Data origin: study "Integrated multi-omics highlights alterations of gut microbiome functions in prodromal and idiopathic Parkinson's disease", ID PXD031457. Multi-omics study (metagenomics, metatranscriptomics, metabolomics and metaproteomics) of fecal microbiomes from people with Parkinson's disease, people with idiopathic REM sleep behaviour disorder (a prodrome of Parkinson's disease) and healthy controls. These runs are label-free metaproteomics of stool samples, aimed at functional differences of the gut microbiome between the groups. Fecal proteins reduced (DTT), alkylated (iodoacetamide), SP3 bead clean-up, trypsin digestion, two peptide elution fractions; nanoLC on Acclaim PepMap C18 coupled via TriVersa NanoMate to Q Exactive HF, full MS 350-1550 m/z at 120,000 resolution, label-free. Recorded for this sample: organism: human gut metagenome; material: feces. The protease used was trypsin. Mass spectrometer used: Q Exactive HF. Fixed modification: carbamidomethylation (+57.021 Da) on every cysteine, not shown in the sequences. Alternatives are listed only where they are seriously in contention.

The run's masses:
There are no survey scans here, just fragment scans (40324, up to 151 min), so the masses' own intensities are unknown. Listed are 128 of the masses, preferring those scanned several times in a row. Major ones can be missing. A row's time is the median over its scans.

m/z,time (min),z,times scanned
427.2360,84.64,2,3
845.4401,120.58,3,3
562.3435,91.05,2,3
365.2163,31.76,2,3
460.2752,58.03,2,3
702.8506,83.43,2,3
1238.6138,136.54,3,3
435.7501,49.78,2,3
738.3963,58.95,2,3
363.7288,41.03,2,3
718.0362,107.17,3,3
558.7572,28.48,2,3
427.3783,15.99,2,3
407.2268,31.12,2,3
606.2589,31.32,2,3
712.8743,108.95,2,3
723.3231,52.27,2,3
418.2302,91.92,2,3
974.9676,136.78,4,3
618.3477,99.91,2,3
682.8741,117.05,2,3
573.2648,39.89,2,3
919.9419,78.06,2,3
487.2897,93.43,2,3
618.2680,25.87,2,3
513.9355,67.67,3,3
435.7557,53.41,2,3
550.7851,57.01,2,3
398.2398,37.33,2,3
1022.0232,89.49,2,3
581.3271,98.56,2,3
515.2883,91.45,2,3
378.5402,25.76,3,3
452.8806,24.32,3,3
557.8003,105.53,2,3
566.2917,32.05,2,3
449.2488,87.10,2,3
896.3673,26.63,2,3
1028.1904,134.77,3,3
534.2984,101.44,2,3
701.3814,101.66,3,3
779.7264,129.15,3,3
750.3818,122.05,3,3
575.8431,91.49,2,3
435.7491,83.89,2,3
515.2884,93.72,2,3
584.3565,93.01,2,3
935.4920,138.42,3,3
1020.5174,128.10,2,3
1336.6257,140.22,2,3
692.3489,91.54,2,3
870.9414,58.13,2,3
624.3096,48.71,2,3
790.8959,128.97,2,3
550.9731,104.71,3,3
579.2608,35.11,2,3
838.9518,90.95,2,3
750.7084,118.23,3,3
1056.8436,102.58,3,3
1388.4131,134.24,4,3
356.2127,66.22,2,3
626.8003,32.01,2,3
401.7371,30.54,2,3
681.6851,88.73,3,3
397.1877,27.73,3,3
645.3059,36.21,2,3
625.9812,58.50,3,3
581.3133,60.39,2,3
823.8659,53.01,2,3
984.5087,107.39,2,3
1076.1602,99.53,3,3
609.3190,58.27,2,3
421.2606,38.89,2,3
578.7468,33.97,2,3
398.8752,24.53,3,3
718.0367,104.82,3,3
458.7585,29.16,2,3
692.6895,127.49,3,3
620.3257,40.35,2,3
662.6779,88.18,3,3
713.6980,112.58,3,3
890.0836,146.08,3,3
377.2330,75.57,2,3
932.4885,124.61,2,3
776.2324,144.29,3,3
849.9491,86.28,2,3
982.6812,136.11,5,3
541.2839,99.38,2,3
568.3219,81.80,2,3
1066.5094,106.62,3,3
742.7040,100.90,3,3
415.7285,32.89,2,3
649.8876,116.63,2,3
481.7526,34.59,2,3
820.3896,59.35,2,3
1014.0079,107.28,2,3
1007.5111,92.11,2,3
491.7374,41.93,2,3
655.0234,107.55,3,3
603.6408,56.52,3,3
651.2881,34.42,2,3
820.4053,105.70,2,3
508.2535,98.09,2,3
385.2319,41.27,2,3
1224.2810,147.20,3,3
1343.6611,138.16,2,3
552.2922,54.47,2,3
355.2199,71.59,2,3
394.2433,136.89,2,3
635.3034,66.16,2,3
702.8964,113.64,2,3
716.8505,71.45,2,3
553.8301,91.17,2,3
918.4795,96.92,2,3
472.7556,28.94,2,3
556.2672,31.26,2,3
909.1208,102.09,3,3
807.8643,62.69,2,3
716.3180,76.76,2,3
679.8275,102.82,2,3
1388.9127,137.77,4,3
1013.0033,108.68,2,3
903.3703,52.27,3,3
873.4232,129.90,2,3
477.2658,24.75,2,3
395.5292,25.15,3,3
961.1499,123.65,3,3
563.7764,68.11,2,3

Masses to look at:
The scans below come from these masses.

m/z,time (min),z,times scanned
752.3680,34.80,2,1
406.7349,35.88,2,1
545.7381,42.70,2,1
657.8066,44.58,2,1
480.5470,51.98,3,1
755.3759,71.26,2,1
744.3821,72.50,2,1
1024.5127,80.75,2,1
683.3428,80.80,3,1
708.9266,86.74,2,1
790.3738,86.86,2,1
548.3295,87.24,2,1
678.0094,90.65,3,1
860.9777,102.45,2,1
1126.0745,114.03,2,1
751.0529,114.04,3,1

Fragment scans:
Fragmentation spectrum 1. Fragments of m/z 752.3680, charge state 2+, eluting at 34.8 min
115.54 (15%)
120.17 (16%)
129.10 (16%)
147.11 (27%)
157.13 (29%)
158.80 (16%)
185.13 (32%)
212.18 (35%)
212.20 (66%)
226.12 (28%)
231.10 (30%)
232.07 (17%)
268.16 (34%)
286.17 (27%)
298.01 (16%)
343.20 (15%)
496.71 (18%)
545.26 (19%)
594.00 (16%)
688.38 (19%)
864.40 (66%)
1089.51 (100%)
Labelled peaks: -
Best candidate: no reliable match

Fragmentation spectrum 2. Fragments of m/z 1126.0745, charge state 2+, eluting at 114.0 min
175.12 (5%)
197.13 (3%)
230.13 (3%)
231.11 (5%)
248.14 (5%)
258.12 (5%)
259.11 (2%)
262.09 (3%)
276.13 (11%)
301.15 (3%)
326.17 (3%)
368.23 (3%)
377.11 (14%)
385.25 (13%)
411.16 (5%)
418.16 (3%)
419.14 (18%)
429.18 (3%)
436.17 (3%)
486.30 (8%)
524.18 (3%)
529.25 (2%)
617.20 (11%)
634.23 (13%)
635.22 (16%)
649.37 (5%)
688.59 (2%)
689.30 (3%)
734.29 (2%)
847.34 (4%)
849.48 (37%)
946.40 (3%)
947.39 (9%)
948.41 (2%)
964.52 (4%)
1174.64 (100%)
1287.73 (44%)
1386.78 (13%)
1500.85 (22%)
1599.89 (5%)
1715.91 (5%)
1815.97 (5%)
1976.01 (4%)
Labelled peaks: y1 +R 175.12, y3 +PI 385.25, y4 +T 486.30, y5 +Y 649.37, y7 +SI 849.48, y8 +D 964.52, y10 +PI 1174.64, y11 +L 1287.73, y12 +V 1386.78, y13 +N 1500.85, y14 +V 1599.89, y16 +TD 1815.97, y17 +C 1976.01, b2 +QF 276.13, b3 +C 436.17, y3-NH3 368.23, b2-H2O 258.12, b2-NH3 259.11, b3-H2O 418.16, b3-NH3 419.14, b5-H2O 634.23, b5-NH3 635.22, b6-NH3 734.29, b7-H2O 847.34, b8-H2O 946.40, b8-NH3 947.39, a2 248.14, int(CT) 262.09, int(PID) 326.17, int(CTD) 377.11, int(FCTD) 524.18, b8-NH3 isotope 948.41
Best candidate: QFCTDVNVLPIDSIYTPIR 99%

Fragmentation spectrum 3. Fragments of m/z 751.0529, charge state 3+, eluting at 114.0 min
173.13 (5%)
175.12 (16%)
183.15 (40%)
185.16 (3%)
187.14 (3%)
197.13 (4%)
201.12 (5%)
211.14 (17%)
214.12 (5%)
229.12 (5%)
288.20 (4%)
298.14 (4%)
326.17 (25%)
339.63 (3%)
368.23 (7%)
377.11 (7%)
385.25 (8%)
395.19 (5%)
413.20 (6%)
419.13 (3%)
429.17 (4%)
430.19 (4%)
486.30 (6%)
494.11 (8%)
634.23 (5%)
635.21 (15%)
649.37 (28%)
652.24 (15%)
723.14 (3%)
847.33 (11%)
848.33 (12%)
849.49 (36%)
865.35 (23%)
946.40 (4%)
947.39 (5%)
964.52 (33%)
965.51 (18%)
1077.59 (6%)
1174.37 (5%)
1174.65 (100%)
Same neutral mass as scan 2, at another charge and at about the same time. Shared peaks include scan 2's y1, y3, y4, y5, y7 and y10.
Labelled peaks: y1 +R 175.12, y2 +I 288.20, y3 +P 385.25, y4 +T 486.30, y5 +Y 649.37, y7 +SI 849.49, y9 +ID 1077.59, y10 +P 1174.65, b5 652.24, b7 +VN 865.35, y3-NH3 368.23, b3-NH3 419.13, b5-H2O 634.23, b5-NH3 635.21, b7-NH3 848.33, b8-H2O 946.40, b8-NH3 947.39, int(SI-CO) 173.13, int(LP-CO) 183.15, int(SI) 201.12, int(LP) 211.14, int(VN) 214.12, int(ID) 229.12, int(PID) 326.17, int(CTD) 377.11, int(PIDS) 413.20, int(TDVN) 430.19
Best candidate: QFCTDVNVLPIDSIYTPIR 99%

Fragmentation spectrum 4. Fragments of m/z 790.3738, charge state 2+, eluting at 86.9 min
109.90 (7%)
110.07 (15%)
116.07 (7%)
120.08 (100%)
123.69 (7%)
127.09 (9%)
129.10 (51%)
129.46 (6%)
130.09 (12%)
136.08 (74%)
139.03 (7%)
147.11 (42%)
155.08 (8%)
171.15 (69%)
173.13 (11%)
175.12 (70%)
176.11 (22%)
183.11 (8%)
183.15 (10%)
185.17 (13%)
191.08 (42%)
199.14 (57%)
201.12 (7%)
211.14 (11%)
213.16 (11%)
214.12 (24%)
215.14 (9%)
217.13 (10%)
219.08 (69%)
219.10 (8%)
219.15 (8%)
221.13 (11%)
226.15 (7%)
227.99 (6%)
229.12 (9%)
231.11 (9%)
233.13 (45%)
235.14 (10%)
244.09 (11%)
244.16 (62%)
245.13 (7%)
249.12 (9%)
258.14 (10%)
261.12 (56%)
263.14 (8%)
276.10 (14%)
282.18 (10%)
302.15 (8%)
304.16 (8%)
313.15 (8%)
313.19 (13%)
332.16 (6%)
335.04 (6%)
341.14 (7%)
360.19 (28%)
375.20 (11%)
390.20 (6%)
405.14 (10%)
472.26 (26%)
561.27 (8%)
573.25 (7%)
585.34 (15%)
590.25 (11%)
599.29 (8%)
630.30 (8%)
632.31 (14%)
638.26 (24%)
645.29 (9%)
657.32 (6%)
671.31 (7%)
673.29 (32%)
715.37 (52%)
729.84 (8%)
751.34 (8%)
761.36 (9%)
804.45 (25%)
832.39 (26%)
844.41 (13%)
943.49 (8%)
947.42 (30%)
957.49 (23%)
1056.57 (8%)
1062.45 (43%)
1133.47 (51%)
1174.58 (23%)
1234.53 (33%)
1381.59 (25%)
Labelled peaks: y1 +R 175.12, y2 +E 304.16, y3 +A 375.20, y4 +W 561.27, y5 +A 632.31, y6 +E 761.36, y7 +A 832.39, y8 +D 947.42, y9 +D 1062.45, y10 +A 1133.47, y11 +T 1234.53, y12 +F 1381.59, b2 +VV 199.14, a2 171.15, imm. F 120.08
Best candidate: VVFTADDAEAWAER 99%

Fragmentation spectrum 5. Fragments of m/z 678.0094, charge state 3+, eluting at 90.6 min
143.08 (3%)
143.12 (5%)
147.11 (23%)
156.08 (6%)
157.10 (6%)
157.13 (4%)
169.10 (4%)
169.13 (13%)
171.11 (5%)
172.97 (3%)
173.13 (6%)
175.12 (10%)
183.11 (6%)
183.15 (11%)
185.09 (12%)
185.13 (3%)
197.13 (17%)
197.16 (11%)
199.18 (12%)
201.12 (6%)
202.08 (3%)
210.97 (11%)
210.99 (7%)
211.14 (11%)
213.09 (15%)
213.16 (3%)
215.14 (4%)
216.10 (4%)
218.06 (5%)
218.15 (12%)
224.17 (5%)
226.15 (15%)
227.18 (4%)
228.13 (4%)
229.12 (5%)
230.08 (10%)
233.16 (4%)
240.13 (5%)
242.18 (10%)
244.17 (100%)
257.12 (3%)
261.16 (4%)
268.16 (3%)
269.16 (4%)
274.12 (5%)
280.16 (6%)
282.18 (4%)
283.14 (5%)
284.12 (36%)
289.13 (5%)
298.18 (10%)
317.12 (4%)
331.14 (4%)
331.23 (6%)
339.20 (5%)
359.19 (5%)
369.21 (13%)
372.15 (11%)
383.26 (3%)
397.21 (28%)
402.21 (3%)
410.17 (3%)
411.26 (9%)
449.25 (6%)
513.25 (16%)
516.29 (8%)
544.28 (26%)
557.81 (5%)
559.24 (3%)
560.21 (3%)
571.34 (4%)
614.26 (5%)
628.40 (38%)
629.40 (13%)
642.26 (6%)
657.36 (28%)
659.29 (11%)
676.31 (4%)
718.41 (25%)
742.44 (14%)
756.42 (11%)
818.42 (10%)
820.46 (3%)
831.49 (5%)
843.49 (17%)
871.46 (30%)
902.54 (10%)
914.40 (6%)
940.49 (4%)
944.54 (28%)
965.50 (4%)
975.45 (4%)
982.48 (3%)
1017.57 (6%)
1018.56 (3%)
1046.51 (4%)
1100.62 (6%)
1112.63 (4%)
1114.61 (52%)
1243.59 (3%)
Labelled peaks: y1 +K 147.11, y2 +A 218.15, y3 +I 331.23, y6 +PSL 628.40, y7 +N 742.44, y8 +T 843.49, y9 +T 944.54, y11 +GV 1100.62, b2 +AA 143.08, b3 +N 257.12, b4 +D 372.15, b6 +MG 560.21, b7 +V 659.29, y2-NH3 201.12, y15-H2O²⁺ 756.42, b7-NH3 642.26, int(PSL-H2O) 280.16, int(PSL) 298.18, int(CGV) 317.12, int(ICG) 331.14, int(GVTT) 359.19, int(PSLI) 411.26, y6 isotope 629.40
Best candidate: AANDMGVICGVTTNPSLIAK 99%

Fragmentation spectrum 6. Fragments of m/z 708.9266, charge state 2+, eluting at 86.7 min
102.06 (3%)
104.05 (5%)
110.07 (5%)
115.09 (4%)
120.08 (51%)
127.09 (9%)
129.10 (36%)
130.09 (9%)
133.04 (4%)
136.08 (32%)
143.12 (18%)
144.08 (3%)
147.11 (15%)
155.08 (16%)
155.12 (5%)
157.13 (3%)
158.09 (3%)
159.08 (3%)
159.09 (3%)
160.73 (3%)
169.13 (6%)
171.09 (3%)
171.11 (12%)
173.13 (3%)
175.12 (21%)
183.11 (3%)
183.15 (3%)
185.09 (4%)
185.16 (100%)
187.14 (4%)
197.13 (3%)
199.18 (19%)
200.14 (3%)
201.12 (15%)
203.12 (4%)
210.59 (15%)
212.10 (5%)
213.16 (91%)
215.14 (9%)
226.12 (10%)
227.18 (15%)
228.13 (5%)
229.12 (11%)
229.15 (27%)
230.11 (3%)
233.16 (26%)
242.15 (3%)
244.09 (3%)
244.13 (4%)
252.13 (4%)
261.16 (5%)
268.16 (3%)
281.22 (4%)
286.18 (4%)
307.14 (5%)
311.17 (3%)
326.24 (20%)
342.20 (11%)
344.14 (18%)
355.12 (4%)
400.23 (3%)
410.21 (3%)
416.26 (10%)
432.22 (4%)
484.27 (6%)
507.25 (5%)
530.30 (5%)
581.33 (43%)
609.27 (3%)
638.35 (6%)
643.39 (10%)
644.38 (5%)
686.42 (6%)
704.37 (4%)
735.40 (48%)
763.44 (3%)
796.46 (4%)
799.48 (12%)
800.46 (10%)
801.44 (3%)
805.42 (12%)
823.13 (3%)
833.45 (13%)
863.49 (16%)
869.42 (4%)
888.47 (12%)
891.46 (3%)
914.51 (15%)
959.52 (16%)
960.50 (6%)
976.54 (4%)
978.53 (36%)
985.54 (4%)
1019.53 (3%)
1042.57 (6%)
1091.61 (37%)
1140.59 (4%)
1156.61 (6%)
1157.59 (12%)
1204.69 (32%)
Labelled peaks: y2 +PI 229.15, y3 +G 286.18, y6 +PPT 581.33, y7 +G 638.35, y8 +P 735.40, y10 +DK 978.53, y11 +L 1091.61, y12 +I 1204.69, b2 +VI 213.16, b3 +I 326.24, y3-H2O 268.16, a2 185.16, int(PG-CO) 127.09, int(PG) 155.08, int(TG) 159.08, int(II-CO) 199.18, int(LD-CO) 201.12, int(II) 227.18, int(LD) 229.12, int(DK) 244.13, int(PGP) 252.13, int(ILD) 342.20, int(PGPPTG) 507.25
Best candidate: VIILDKPGPPTGPI 99%

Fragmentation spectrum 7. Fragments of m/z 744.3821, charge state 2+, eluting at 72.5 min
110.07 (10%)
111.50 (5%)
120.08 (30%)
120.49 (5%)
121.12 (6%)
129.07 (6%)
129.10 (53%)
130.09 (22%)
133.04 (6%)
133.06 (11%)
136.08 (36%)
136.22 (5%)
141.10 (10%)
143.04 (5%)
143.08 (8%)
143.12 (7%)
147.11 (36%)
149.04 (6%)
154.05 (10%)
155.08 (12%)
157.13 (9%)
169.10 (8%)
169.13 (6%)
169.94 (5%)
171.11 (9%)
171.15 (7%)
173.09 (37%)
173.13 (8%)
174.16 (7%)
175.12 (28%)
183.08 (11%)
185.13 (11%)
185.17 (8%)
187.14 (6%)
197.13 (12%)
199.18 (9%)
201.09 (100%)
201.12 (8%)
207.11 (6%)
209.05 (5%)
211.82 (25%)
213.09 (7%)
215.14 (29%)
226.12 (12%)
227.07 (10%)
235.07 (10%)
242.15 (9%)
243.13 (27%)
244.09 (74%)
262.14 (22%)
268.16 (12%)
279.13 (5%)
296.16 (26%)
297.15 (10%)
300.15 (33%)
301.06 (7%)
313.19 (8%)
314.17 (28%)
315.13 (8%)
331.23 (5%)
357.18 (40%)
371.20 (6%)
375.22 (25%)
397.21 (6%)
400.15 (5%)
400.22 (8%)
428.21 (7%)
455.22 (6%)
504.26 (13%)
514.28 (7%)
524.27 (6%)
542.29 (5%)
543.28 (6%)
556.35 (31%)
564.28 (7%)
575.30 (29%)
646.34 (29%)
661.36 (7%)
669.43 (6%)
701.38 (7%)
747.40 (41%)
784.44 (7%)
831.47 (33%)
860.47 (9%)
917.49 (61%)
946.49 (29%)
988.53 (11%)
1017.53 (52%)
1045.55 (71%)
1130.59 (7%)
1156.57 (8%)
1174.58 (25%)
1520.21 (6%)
Labelled peaks: y1 +K 147.11, y2 +D 262.14, y3 +L 375.22, y4 +E 504.26, y5 +A 575.30, y6 +A 646.34, y8 +LT 860.47, y9 +G 917.49, y10 +A 988.53, y11 +G 1045.55, b2 +EA 201.09, b3 +L 314.17, y1-H2O 129.10, y1-NH3 130.09, b2-H2O 183.08, b3-H2O 296.16, a2 173.09, int(AGL) 242.15, int(LEG) 300.15, int(EGAG) 315.13, int(ALEG) 371.20
Best candidate: EALEGAGLTAAELDK 99%

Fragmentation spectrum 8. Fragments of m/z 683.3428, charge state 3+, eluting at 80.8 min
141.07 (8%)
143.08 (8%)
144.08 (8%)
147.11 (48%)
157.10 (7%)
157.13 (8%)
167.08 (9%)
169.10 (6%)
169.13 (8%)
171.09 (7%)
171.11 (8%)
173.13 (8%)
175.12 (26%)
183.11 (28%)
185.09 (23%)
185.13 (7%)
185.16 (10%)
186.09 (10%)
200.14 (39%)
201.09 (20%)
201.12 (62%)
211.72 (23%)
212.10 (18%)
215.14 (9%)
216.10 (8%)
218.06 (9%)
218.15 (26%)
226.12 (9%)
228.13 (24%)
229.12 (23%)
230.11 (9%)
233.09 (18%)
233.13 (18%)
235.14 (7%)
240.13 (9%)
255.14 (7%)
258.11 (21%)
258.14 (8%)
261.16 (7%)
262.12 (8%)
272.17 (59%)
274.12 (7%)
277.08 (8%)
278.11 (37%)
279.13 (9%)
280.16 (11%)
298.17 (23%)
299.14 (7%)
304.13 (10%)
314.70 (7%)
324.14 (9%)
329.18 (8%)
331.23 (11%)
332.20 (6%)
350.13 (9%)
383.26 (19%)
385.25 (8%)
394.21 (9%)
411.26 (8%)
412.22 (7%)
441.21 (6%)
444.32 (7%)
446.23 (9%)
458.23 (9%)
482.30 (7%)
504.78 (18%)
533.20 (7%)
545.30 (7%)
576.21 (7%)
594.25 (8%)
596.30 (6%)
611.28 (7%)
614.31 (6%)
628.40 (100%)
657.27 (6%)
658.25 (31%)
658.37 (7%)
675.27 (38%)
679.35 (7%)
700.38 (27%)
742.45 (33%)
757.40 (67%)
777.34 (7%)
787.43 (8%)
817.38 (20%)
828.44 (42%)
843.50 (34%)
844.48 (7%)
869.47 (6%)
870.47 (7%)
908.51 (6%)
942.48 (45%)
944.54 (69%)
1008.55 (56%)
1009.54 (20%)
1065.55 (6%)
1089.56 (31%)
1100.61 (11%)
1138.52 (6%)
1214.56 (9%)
Compared with scan 5, the neutral mass is about 16.00 Da heavier. Recurring here: scan 5's y1, y2, y3, y6, y7, y8, y9 and y11. Shifted by that mass: scan 5's b6 to 576.21, b7 to 675.27.
Labelled peaks: y1 +K 147.11, y2 +A 218.15, y3 +I 331.23, y4 +L 444.32, y6 +PS 628.40, y6²⁺ 314.70, y7 +N 742.45, y8 +T 843.50, y9 +T 944.54, y11 +GV 1100.61, b2 +AA 143.08, b6 576.21, b7 +V 675.27, y2-H2O 200.14, y2-NH3 201.12, b7-CH4SO 611.28, b7-H2O 657.27, b7-NH3 658.25, int(GVT-H2O) 240.13, int(GVT) 258.14, int(PSL-H2O) 280.16, int(PSL) 298.17, int(NPS) 299.14, int(M(+15.99)GV) 304.13, int(PSLI) 411.26, int(NPSL) 412.22, int(PSLIA) 482.30
Best candidate: AANDM(+15.99)GVICGVTTNPSLIAK 99%

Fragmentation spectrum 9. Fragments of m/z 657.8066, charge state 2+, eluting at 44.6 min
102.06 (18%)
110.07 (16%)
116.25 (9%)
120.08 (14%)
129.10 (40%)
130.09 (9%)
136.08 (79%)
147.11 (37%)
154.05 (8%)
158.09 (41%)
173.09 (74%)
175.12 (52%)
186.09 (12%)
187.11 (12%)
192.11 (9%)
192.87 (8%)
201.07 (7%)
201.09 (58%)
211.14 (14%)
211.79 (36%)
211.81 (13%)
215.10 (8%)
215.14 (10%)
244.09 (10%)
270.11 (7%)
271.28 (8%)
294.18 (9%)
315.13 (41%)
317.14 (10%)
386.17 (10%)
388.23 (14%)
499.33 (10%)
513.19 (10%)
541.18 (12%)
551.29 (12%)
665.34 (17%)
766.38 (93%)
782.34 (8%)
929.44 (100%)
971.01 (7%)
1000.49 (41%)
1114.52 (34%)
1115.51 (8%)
Labelled peaks: y1 +R 175.12, y3 +NV 388.23, y4 +Y 551.29, y5 +N 665.34, y6 +T 766.38, y7 +Y 929.44, y8 +A 1000.49, y9 +N 1114.52, b2 +AE 201.09, b3 +N 315.13, b4 +A 386.17, y1-NH3 158.09, a2 173.09, int(NA) 186.09, int(EN) 244.09, imm. E 102.06, imm. Y 136.08, y9 isotope 1115.51
Best candidate: AENAYTNYNVR 99%

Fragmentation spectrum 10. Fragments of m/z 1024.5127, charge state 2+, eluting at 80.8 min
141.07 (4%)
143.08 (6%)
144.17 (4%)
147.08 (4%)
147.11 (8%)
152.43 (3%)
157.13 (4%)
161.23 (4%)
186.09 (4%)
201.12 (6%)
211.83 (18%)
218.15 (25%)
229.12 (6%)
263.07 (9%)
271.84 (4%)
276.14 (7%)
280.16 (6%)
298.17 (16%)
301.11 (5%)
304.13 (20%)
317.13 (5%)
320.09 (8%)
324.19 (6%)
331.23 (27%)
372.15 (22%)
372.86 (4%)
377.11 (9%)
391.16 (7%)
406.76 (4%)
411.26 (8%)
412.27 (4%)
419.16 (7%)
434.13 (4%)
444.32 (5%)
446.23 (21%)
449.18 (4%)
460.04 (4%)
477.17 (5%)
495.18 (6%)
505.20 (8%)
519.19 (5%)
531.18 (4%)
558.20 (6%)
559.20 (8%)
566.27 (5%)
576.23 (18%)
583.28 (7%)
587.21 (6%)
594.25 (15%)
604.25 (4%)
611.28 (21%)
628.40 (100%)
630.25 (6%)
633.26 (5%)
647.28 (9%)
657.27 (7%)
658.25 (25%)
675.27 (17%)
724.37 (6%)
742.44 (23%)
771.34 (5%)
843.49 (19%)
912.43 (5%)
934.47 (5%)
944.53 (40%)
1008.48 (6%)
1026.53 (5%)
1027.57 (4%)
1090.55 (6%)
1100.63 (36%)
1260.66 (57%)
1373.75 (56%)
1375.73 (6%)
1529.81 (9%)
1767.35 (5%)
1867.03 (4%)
The same neutral mass as scan 8, at another charge and at about the same time. The peaks in common include that scan's y2, y3, y4, y6, y7, y8, y9 and y11.
Labelled peaks: y1 +K 147.11, y2 +A 218.15, y3 +I 331.23, y4 +L 444.32, y6 +PS 628.40, y7 +N 742.44, y8 +T 843.49, y9 +T 944.53, y11 +GV 1100.63, y12 +C 1260.66, y13 +I 1373.75, y15 +GV 1529.81, b2 +AA 143.08, b4 +ND 372.15, b5 +M(+15.99) 519.19, b7 +GV 675.27, y2-NH3 201.12, b6-H2O 558.20, b7-CH4SO 611.28, b7-H2O 657.27, b7-NH3 658.25, b8-NH3 771.34, a7 647.28, int(AN) 186.09, int(DM(+15.99)) 263.07, int(PSL-H2O) 280.16, int(PSL) 298.17, int(AND) 301.11, int(M(+15.99)GV) 304.13, int(CGV) 317.13, int(DM(+15.99)G) 320.09, int(NDM(+15.99)) 377.11, int(PSLI) 411.26, int(DM(+15.99)GV) 419.16, int(NDM(+15.99)G) 434.13, int(PSLI) isotope 412.27
Best candidate: AANDM(+15.99)GVICGVTTNPSLIAK 99%

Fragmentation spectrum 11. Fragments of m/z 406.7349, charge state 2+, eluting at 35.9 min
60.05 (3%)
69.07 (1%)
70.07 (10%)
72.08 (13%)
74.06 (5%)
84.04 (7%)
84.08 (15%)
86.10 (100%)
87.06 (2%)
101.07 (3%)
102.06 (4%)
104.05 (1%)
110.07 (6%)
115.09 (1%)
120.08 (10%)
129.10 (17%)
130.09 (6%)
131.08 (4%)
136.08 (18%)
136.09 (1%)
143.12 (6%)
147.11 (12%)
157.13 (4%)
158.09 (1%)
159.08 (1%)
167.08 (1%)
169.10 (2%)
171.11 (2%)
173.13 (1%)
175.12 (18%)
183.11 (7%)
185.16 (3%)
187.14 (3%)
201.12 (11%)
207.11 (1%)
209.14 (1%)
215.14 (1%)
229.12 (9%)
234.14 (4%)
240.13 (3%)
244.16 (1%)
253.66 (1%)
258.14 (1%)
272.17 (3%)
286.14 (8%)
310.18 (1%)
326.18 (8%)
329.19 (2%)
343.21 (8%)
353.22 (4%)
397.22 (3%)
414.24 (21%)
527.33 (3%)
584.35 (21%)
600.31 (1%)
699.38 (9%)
Labelled peaks: y1 +R 175.12, y3 +PA 343.21, y4 +A 414.24, y5 +I 527.33, y6 +G 584.35, y7 +D 699.38, b2 +LD 229.12, b3 +G 286.14, y1-NH3 158.09, y3-NH3 326.18, y4-NH3 397.22, a2 201.12, a3 258.14, int(GI-CO) 143.12, int(AP) 169.10, int(GI) 171.11, int(APA) 240.13, int(IAPA) 353.22, imm. P 70.07, imm. L/I 86.10
Best candidate: LDGIAPAR 99%

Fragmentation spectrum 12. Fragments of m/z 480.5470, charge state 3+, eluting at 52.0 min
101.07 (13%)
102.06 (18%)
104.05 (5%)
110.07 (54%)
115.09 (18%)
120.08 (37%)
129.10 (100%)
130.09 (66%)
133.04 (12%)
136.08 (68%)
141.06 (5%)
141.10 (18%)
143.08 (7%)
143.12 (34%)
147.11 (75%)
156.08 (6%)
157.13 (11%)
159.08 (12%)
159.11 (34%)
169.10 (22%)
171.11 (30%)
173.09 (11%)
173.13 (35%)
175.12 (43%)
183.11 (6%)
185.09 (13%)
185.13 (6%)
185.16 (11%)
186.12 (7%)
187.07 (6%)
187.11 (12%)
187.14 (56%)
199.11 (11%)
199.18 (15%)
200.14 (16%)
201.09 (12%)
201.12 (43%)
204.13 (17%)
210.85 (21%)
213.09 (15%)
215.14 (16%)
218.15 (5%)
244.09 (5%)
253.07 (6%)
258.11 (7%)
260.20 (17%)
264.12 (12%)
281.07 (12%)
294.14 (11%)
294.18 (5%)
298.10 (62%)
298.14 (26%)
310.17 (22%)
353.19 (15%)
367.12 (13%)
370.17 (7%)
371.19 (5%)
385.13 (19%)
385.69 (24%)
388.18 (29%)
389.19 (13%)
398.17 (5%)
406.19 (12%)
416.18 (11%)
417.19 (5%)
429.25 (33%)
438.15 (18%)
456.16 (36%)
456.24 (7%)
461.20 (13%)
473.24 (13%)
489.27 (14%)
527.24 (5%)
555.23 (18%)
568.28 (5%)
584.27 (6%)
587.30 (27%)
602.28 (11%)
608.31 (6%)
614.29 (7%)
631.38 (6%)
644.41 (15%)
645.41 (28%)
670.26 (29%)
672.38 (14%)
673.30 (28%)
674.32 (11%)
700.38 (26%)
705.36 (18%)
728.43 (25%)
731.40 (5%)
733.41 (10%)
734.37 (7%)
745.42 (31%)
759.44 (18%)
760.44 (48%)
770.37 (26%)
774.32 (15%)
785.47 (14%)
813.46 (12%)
Labelled peaks: y1 +K 147.11, y2 +Y 310.17, y3 +Y 473.24, y4 +E 602.28, y5 +A 673.30, y6 +P 770.37, y6²⁺ 385.69, b2 +CH 298.10, b3 +S 385.13, b4 +A 456.16, b5 +V 555.23, b6 +D 670.26, y1-H2O 129.10, y1-NH3 130.09, y4-H2O 584.27, b3-H2O 367.12, b4-H2O 438.15, a1 133.04, a5 527.24, int(PAE) 298.14, int(PAEY) 461.20, imm. E 102.06, imm. H 110.07, imm. Y 136.08, y5 isotope 674.32
Best candidate: CHSAVDPAEYYK 99%

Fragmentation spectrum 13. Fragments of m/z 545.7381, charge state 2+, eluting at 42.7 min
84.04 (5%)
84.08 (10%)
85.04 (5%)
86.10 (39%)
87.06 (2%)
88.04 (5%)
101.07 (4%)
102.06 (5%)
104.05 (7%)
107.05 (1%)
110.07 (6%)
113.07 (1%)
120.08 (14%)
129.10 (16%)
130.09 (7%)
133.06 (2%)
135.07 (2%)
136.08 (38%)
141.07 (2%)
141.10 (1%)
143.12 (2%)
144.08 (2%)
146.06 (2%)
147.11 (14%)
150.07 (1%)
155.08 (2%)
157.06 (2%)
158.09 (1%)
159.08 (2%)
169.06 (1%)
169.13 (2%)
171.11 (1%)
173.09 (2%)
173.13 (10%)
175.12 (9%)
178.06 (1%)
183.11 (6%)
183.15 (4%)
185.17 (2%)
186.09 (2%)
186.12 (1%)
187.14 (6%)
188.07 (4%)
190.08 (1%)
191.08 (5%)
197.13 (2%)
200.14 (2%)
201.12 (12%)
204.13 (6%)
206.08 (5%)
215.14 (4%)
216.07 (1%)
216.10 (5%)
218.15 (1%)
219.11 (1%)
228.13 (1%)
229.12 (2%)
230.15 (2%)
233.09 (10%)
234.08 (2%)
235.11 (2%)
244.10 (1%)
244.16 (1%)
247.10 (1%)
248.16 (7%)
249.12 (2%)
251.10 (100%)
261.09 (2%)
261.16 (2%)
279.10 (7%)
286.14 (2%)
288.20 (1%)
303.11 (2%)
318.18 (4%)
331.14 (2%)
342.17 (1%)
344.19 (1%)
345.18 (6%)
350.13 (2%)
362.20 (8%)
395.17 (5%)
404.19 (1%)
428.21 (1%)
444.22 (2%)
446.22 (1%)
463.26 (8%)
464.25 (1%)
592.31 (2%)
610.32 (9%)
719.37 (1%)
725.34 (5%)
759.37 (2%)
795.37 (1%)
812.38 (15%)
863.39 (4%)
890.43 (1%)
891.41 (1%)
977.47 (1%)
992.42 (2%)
Labelled peaks: y1 +K 147.11, y2 +T 248.16, y3 +N 362.20, y4 +T 463.26, y5 +F 610.32, y6 +D 725.34, y7 +S 812.38, b2 +DY 279.10, y1-H2O 129.10, y1-NH3 130.09, y2-H2O 230.15, y3-H2O 344.19, y3-NH3 345.18, y4-NH3 446.22, y5-H2O 592.31, b2-H2O 261.09, a1 88.04, a2 251.10, int(TN) 216.10, int(FT) 249.12, int(SDF) 350.13, imm. K-NH3 84.08, imm. N 87.06, imm. F 120.08, imm. Y 136.08
Best candidate: DYSDFTNTK 99%

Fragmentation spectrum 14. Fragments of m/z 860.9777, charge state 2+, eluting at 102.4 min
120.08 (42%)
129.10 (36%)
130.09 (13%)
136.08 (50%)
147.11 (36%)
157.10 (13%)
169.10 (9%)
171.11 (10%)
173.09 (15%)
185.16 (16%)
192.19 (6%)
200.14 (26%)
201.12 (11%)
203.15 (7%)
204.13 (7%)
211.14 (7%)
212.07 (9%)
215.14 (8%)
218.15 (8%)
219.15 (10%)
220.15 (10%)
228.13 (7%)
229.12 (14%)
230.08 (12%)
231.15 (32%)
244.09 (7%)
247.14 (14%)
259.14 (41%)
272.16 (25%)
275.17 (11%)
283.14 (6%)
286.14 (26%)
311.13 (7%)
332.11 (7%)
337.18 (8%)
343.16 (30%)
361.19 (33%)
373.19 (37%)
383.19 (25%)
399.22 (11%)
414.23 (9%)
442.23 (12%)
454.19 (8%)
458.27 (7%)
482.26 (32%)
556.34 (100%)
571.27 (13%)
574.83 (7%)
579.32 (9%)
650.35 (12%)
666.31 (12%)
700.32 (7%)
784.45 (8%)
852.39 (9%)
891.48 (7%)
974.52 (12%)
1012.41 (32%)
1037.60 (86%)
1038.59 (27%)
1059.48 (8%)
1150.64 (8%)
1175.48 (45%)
Labelled peaks: y1 +K 147.11, y2 +Q 275.17, y5 +PAI 556.34, y7 +EV 784.45, y10 +PGV 1037.60, b3 +GDL 286.14, b4 +G 343.16, b5 +V 442.23, b6 +E 571.27, y1-H2O 129.10, y1-NH3 130.09, a5 414.23, int(PGVE) 383.19, int(LGVE) 399.22, int(PGVEV) 482.26, int(PGVEVP) 579.32, y10 isotope 1038.59
Best candidate: GDLGVEIPGVEVPAIQK 98%

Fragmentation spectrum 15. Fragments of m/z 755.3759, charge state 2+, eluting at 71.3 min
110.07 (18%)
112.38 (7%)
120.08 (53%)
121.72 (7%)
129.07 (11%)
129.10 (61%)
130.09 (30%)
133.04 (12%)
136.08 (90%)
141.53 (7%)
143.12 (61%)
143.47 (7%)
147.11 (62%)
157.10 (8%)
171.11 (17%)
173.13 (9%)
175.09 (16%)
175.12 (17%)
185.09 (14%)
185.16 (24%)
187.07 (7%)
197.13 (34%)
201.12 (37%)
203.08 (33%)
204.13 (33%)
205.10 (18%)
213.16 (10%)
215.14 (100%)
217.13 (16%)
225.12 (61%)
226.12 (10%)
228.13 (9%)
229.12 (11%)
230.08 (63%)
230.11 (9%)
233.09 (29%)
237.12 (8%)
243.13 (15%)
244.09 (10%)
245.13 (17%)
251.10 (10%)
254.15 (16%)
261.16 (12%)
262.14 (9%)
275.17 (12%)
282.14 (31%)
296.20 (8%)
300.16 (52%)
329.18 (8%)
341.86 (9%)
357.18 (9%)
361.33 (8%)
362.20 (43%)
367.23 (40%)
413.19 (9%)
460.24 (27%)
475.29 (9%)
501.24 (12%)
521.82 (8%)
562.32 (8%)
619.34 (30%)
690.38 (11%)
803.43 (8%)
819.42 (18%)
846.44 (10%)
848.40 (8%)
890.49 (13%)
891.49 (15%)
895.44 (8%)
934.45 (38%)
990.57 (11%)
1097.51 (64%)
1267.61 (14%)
Labelled peaks: y1 +K 147.11, y2 +G 204.13, y3 +A 275.17, y4 +S 362.20, y5 +I 475.29, y6 +S 562.32, y7 +G 619.34, y8 +A 690.38, y9 +E 819.42, y10 +D 934.45, y11 +Y 1097.51, y13 +GI 1267.61, b2 +EI 243.13, b3 +G 300.16, y1-H2O 129.10, y1-NH3 130.09, b2-H2O 225.12, b3-H2O 282.14, a2 215.14, int(AG) 129.07, int(IG-CO) 143.12, int(IG) 171.11, int(SI-CO) 173.13, int(SI) 201.12, int(AGSI) 329.18, imm. Y 136.08
Best candidate: EIGIYDEAGSISAGK 99%

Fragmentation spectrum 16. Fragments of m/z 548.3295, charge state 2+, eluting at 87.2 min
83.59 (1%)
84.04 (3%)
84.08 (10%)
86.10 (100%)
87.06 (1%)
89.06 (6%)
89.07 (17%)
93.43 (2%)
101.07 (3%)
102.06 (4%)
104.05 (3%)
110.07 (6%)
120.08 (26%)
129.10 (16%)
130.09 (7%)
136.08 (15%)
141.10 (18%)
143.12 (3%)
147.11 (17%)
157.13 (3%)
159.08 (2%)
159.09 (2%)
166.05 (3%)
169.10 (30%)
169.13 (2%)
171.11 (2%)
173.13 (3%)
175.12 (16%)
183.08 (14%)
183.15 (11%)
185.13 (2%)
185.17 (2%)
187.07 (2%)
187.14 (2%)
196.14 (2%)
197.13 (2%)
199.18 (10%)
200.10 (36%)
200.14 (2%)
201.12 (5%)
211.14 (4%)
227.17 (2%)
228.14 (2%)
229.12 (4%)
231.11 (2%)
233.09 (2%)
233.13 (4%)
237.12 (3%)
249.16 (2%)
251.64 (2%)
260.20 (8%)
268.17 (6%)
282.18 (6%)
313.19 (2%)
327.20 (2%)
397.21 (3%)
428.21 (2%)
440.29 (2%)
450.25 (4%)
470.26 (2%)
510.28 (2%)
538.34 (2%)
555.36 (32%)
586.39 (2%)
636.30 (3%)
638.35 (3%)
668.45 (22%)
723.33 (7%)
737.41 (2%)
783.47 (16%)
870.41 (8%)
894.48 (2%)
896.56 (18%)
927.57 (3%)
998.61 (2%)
Labelled peaks: y1 +R 175.12, y5 555.36, y6 +I 668.45, y7 +D 783.47, y8 +L 896.56, b2 +AQ 200.10, b3 +L 313.19, b4 +D 428.21, b6 +IP 638.35, y5-NH3 538.34, b2-NH3 183.08, int(PA-CO) 141.10, int(AI-CO) 157.13, int(PA) 169.10, int(IP-CO) 183.15, int(AI) 185.13, int(LD-CO) 201.12, int(IP) 211.14, int(LD) 229.12, int(IPA) 282.18, int(DIPA) 397.21, int(QLDI) 470.26, imm. Q-NH3 84.04, imm. L/I 86.10, imm. Q 101.07
Best candidate: AQLDIPAIVR 99%

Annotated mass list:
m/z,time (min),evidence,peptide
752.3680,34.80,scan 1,unknown
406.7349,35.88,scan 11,LDGIAPAR
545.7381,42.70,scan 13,DYSDFTNTK
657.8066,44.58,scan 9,AENAYTNYNVR
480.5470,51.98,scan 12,CHSAVDPAEYYK
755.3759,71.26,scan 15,EIGIYDEAGSISAGK
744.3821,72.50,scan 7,EALEGAGLTAAELDK
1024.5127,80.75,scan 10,AANDM(+15.99)GVICGVTTNPSLIAK
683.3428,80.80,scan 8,AANDM(+15.99)GVICGVTTNPSLIAK
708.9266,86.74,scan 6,VIILDKPGPPTGPI
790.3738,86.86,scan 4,VVFTADDAEAWAER
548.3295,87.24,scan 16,AQLDIPAIVR
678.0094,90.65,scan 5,AANDMGVICGVTTNPSLIAK
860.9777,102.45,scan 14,GDLGVEIPGVEVPAIQK
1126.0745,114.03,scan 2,QFCTDVNVLPIDSIYTPIR
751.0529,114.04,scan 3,QFCTDVNVLPIDSIYTPIR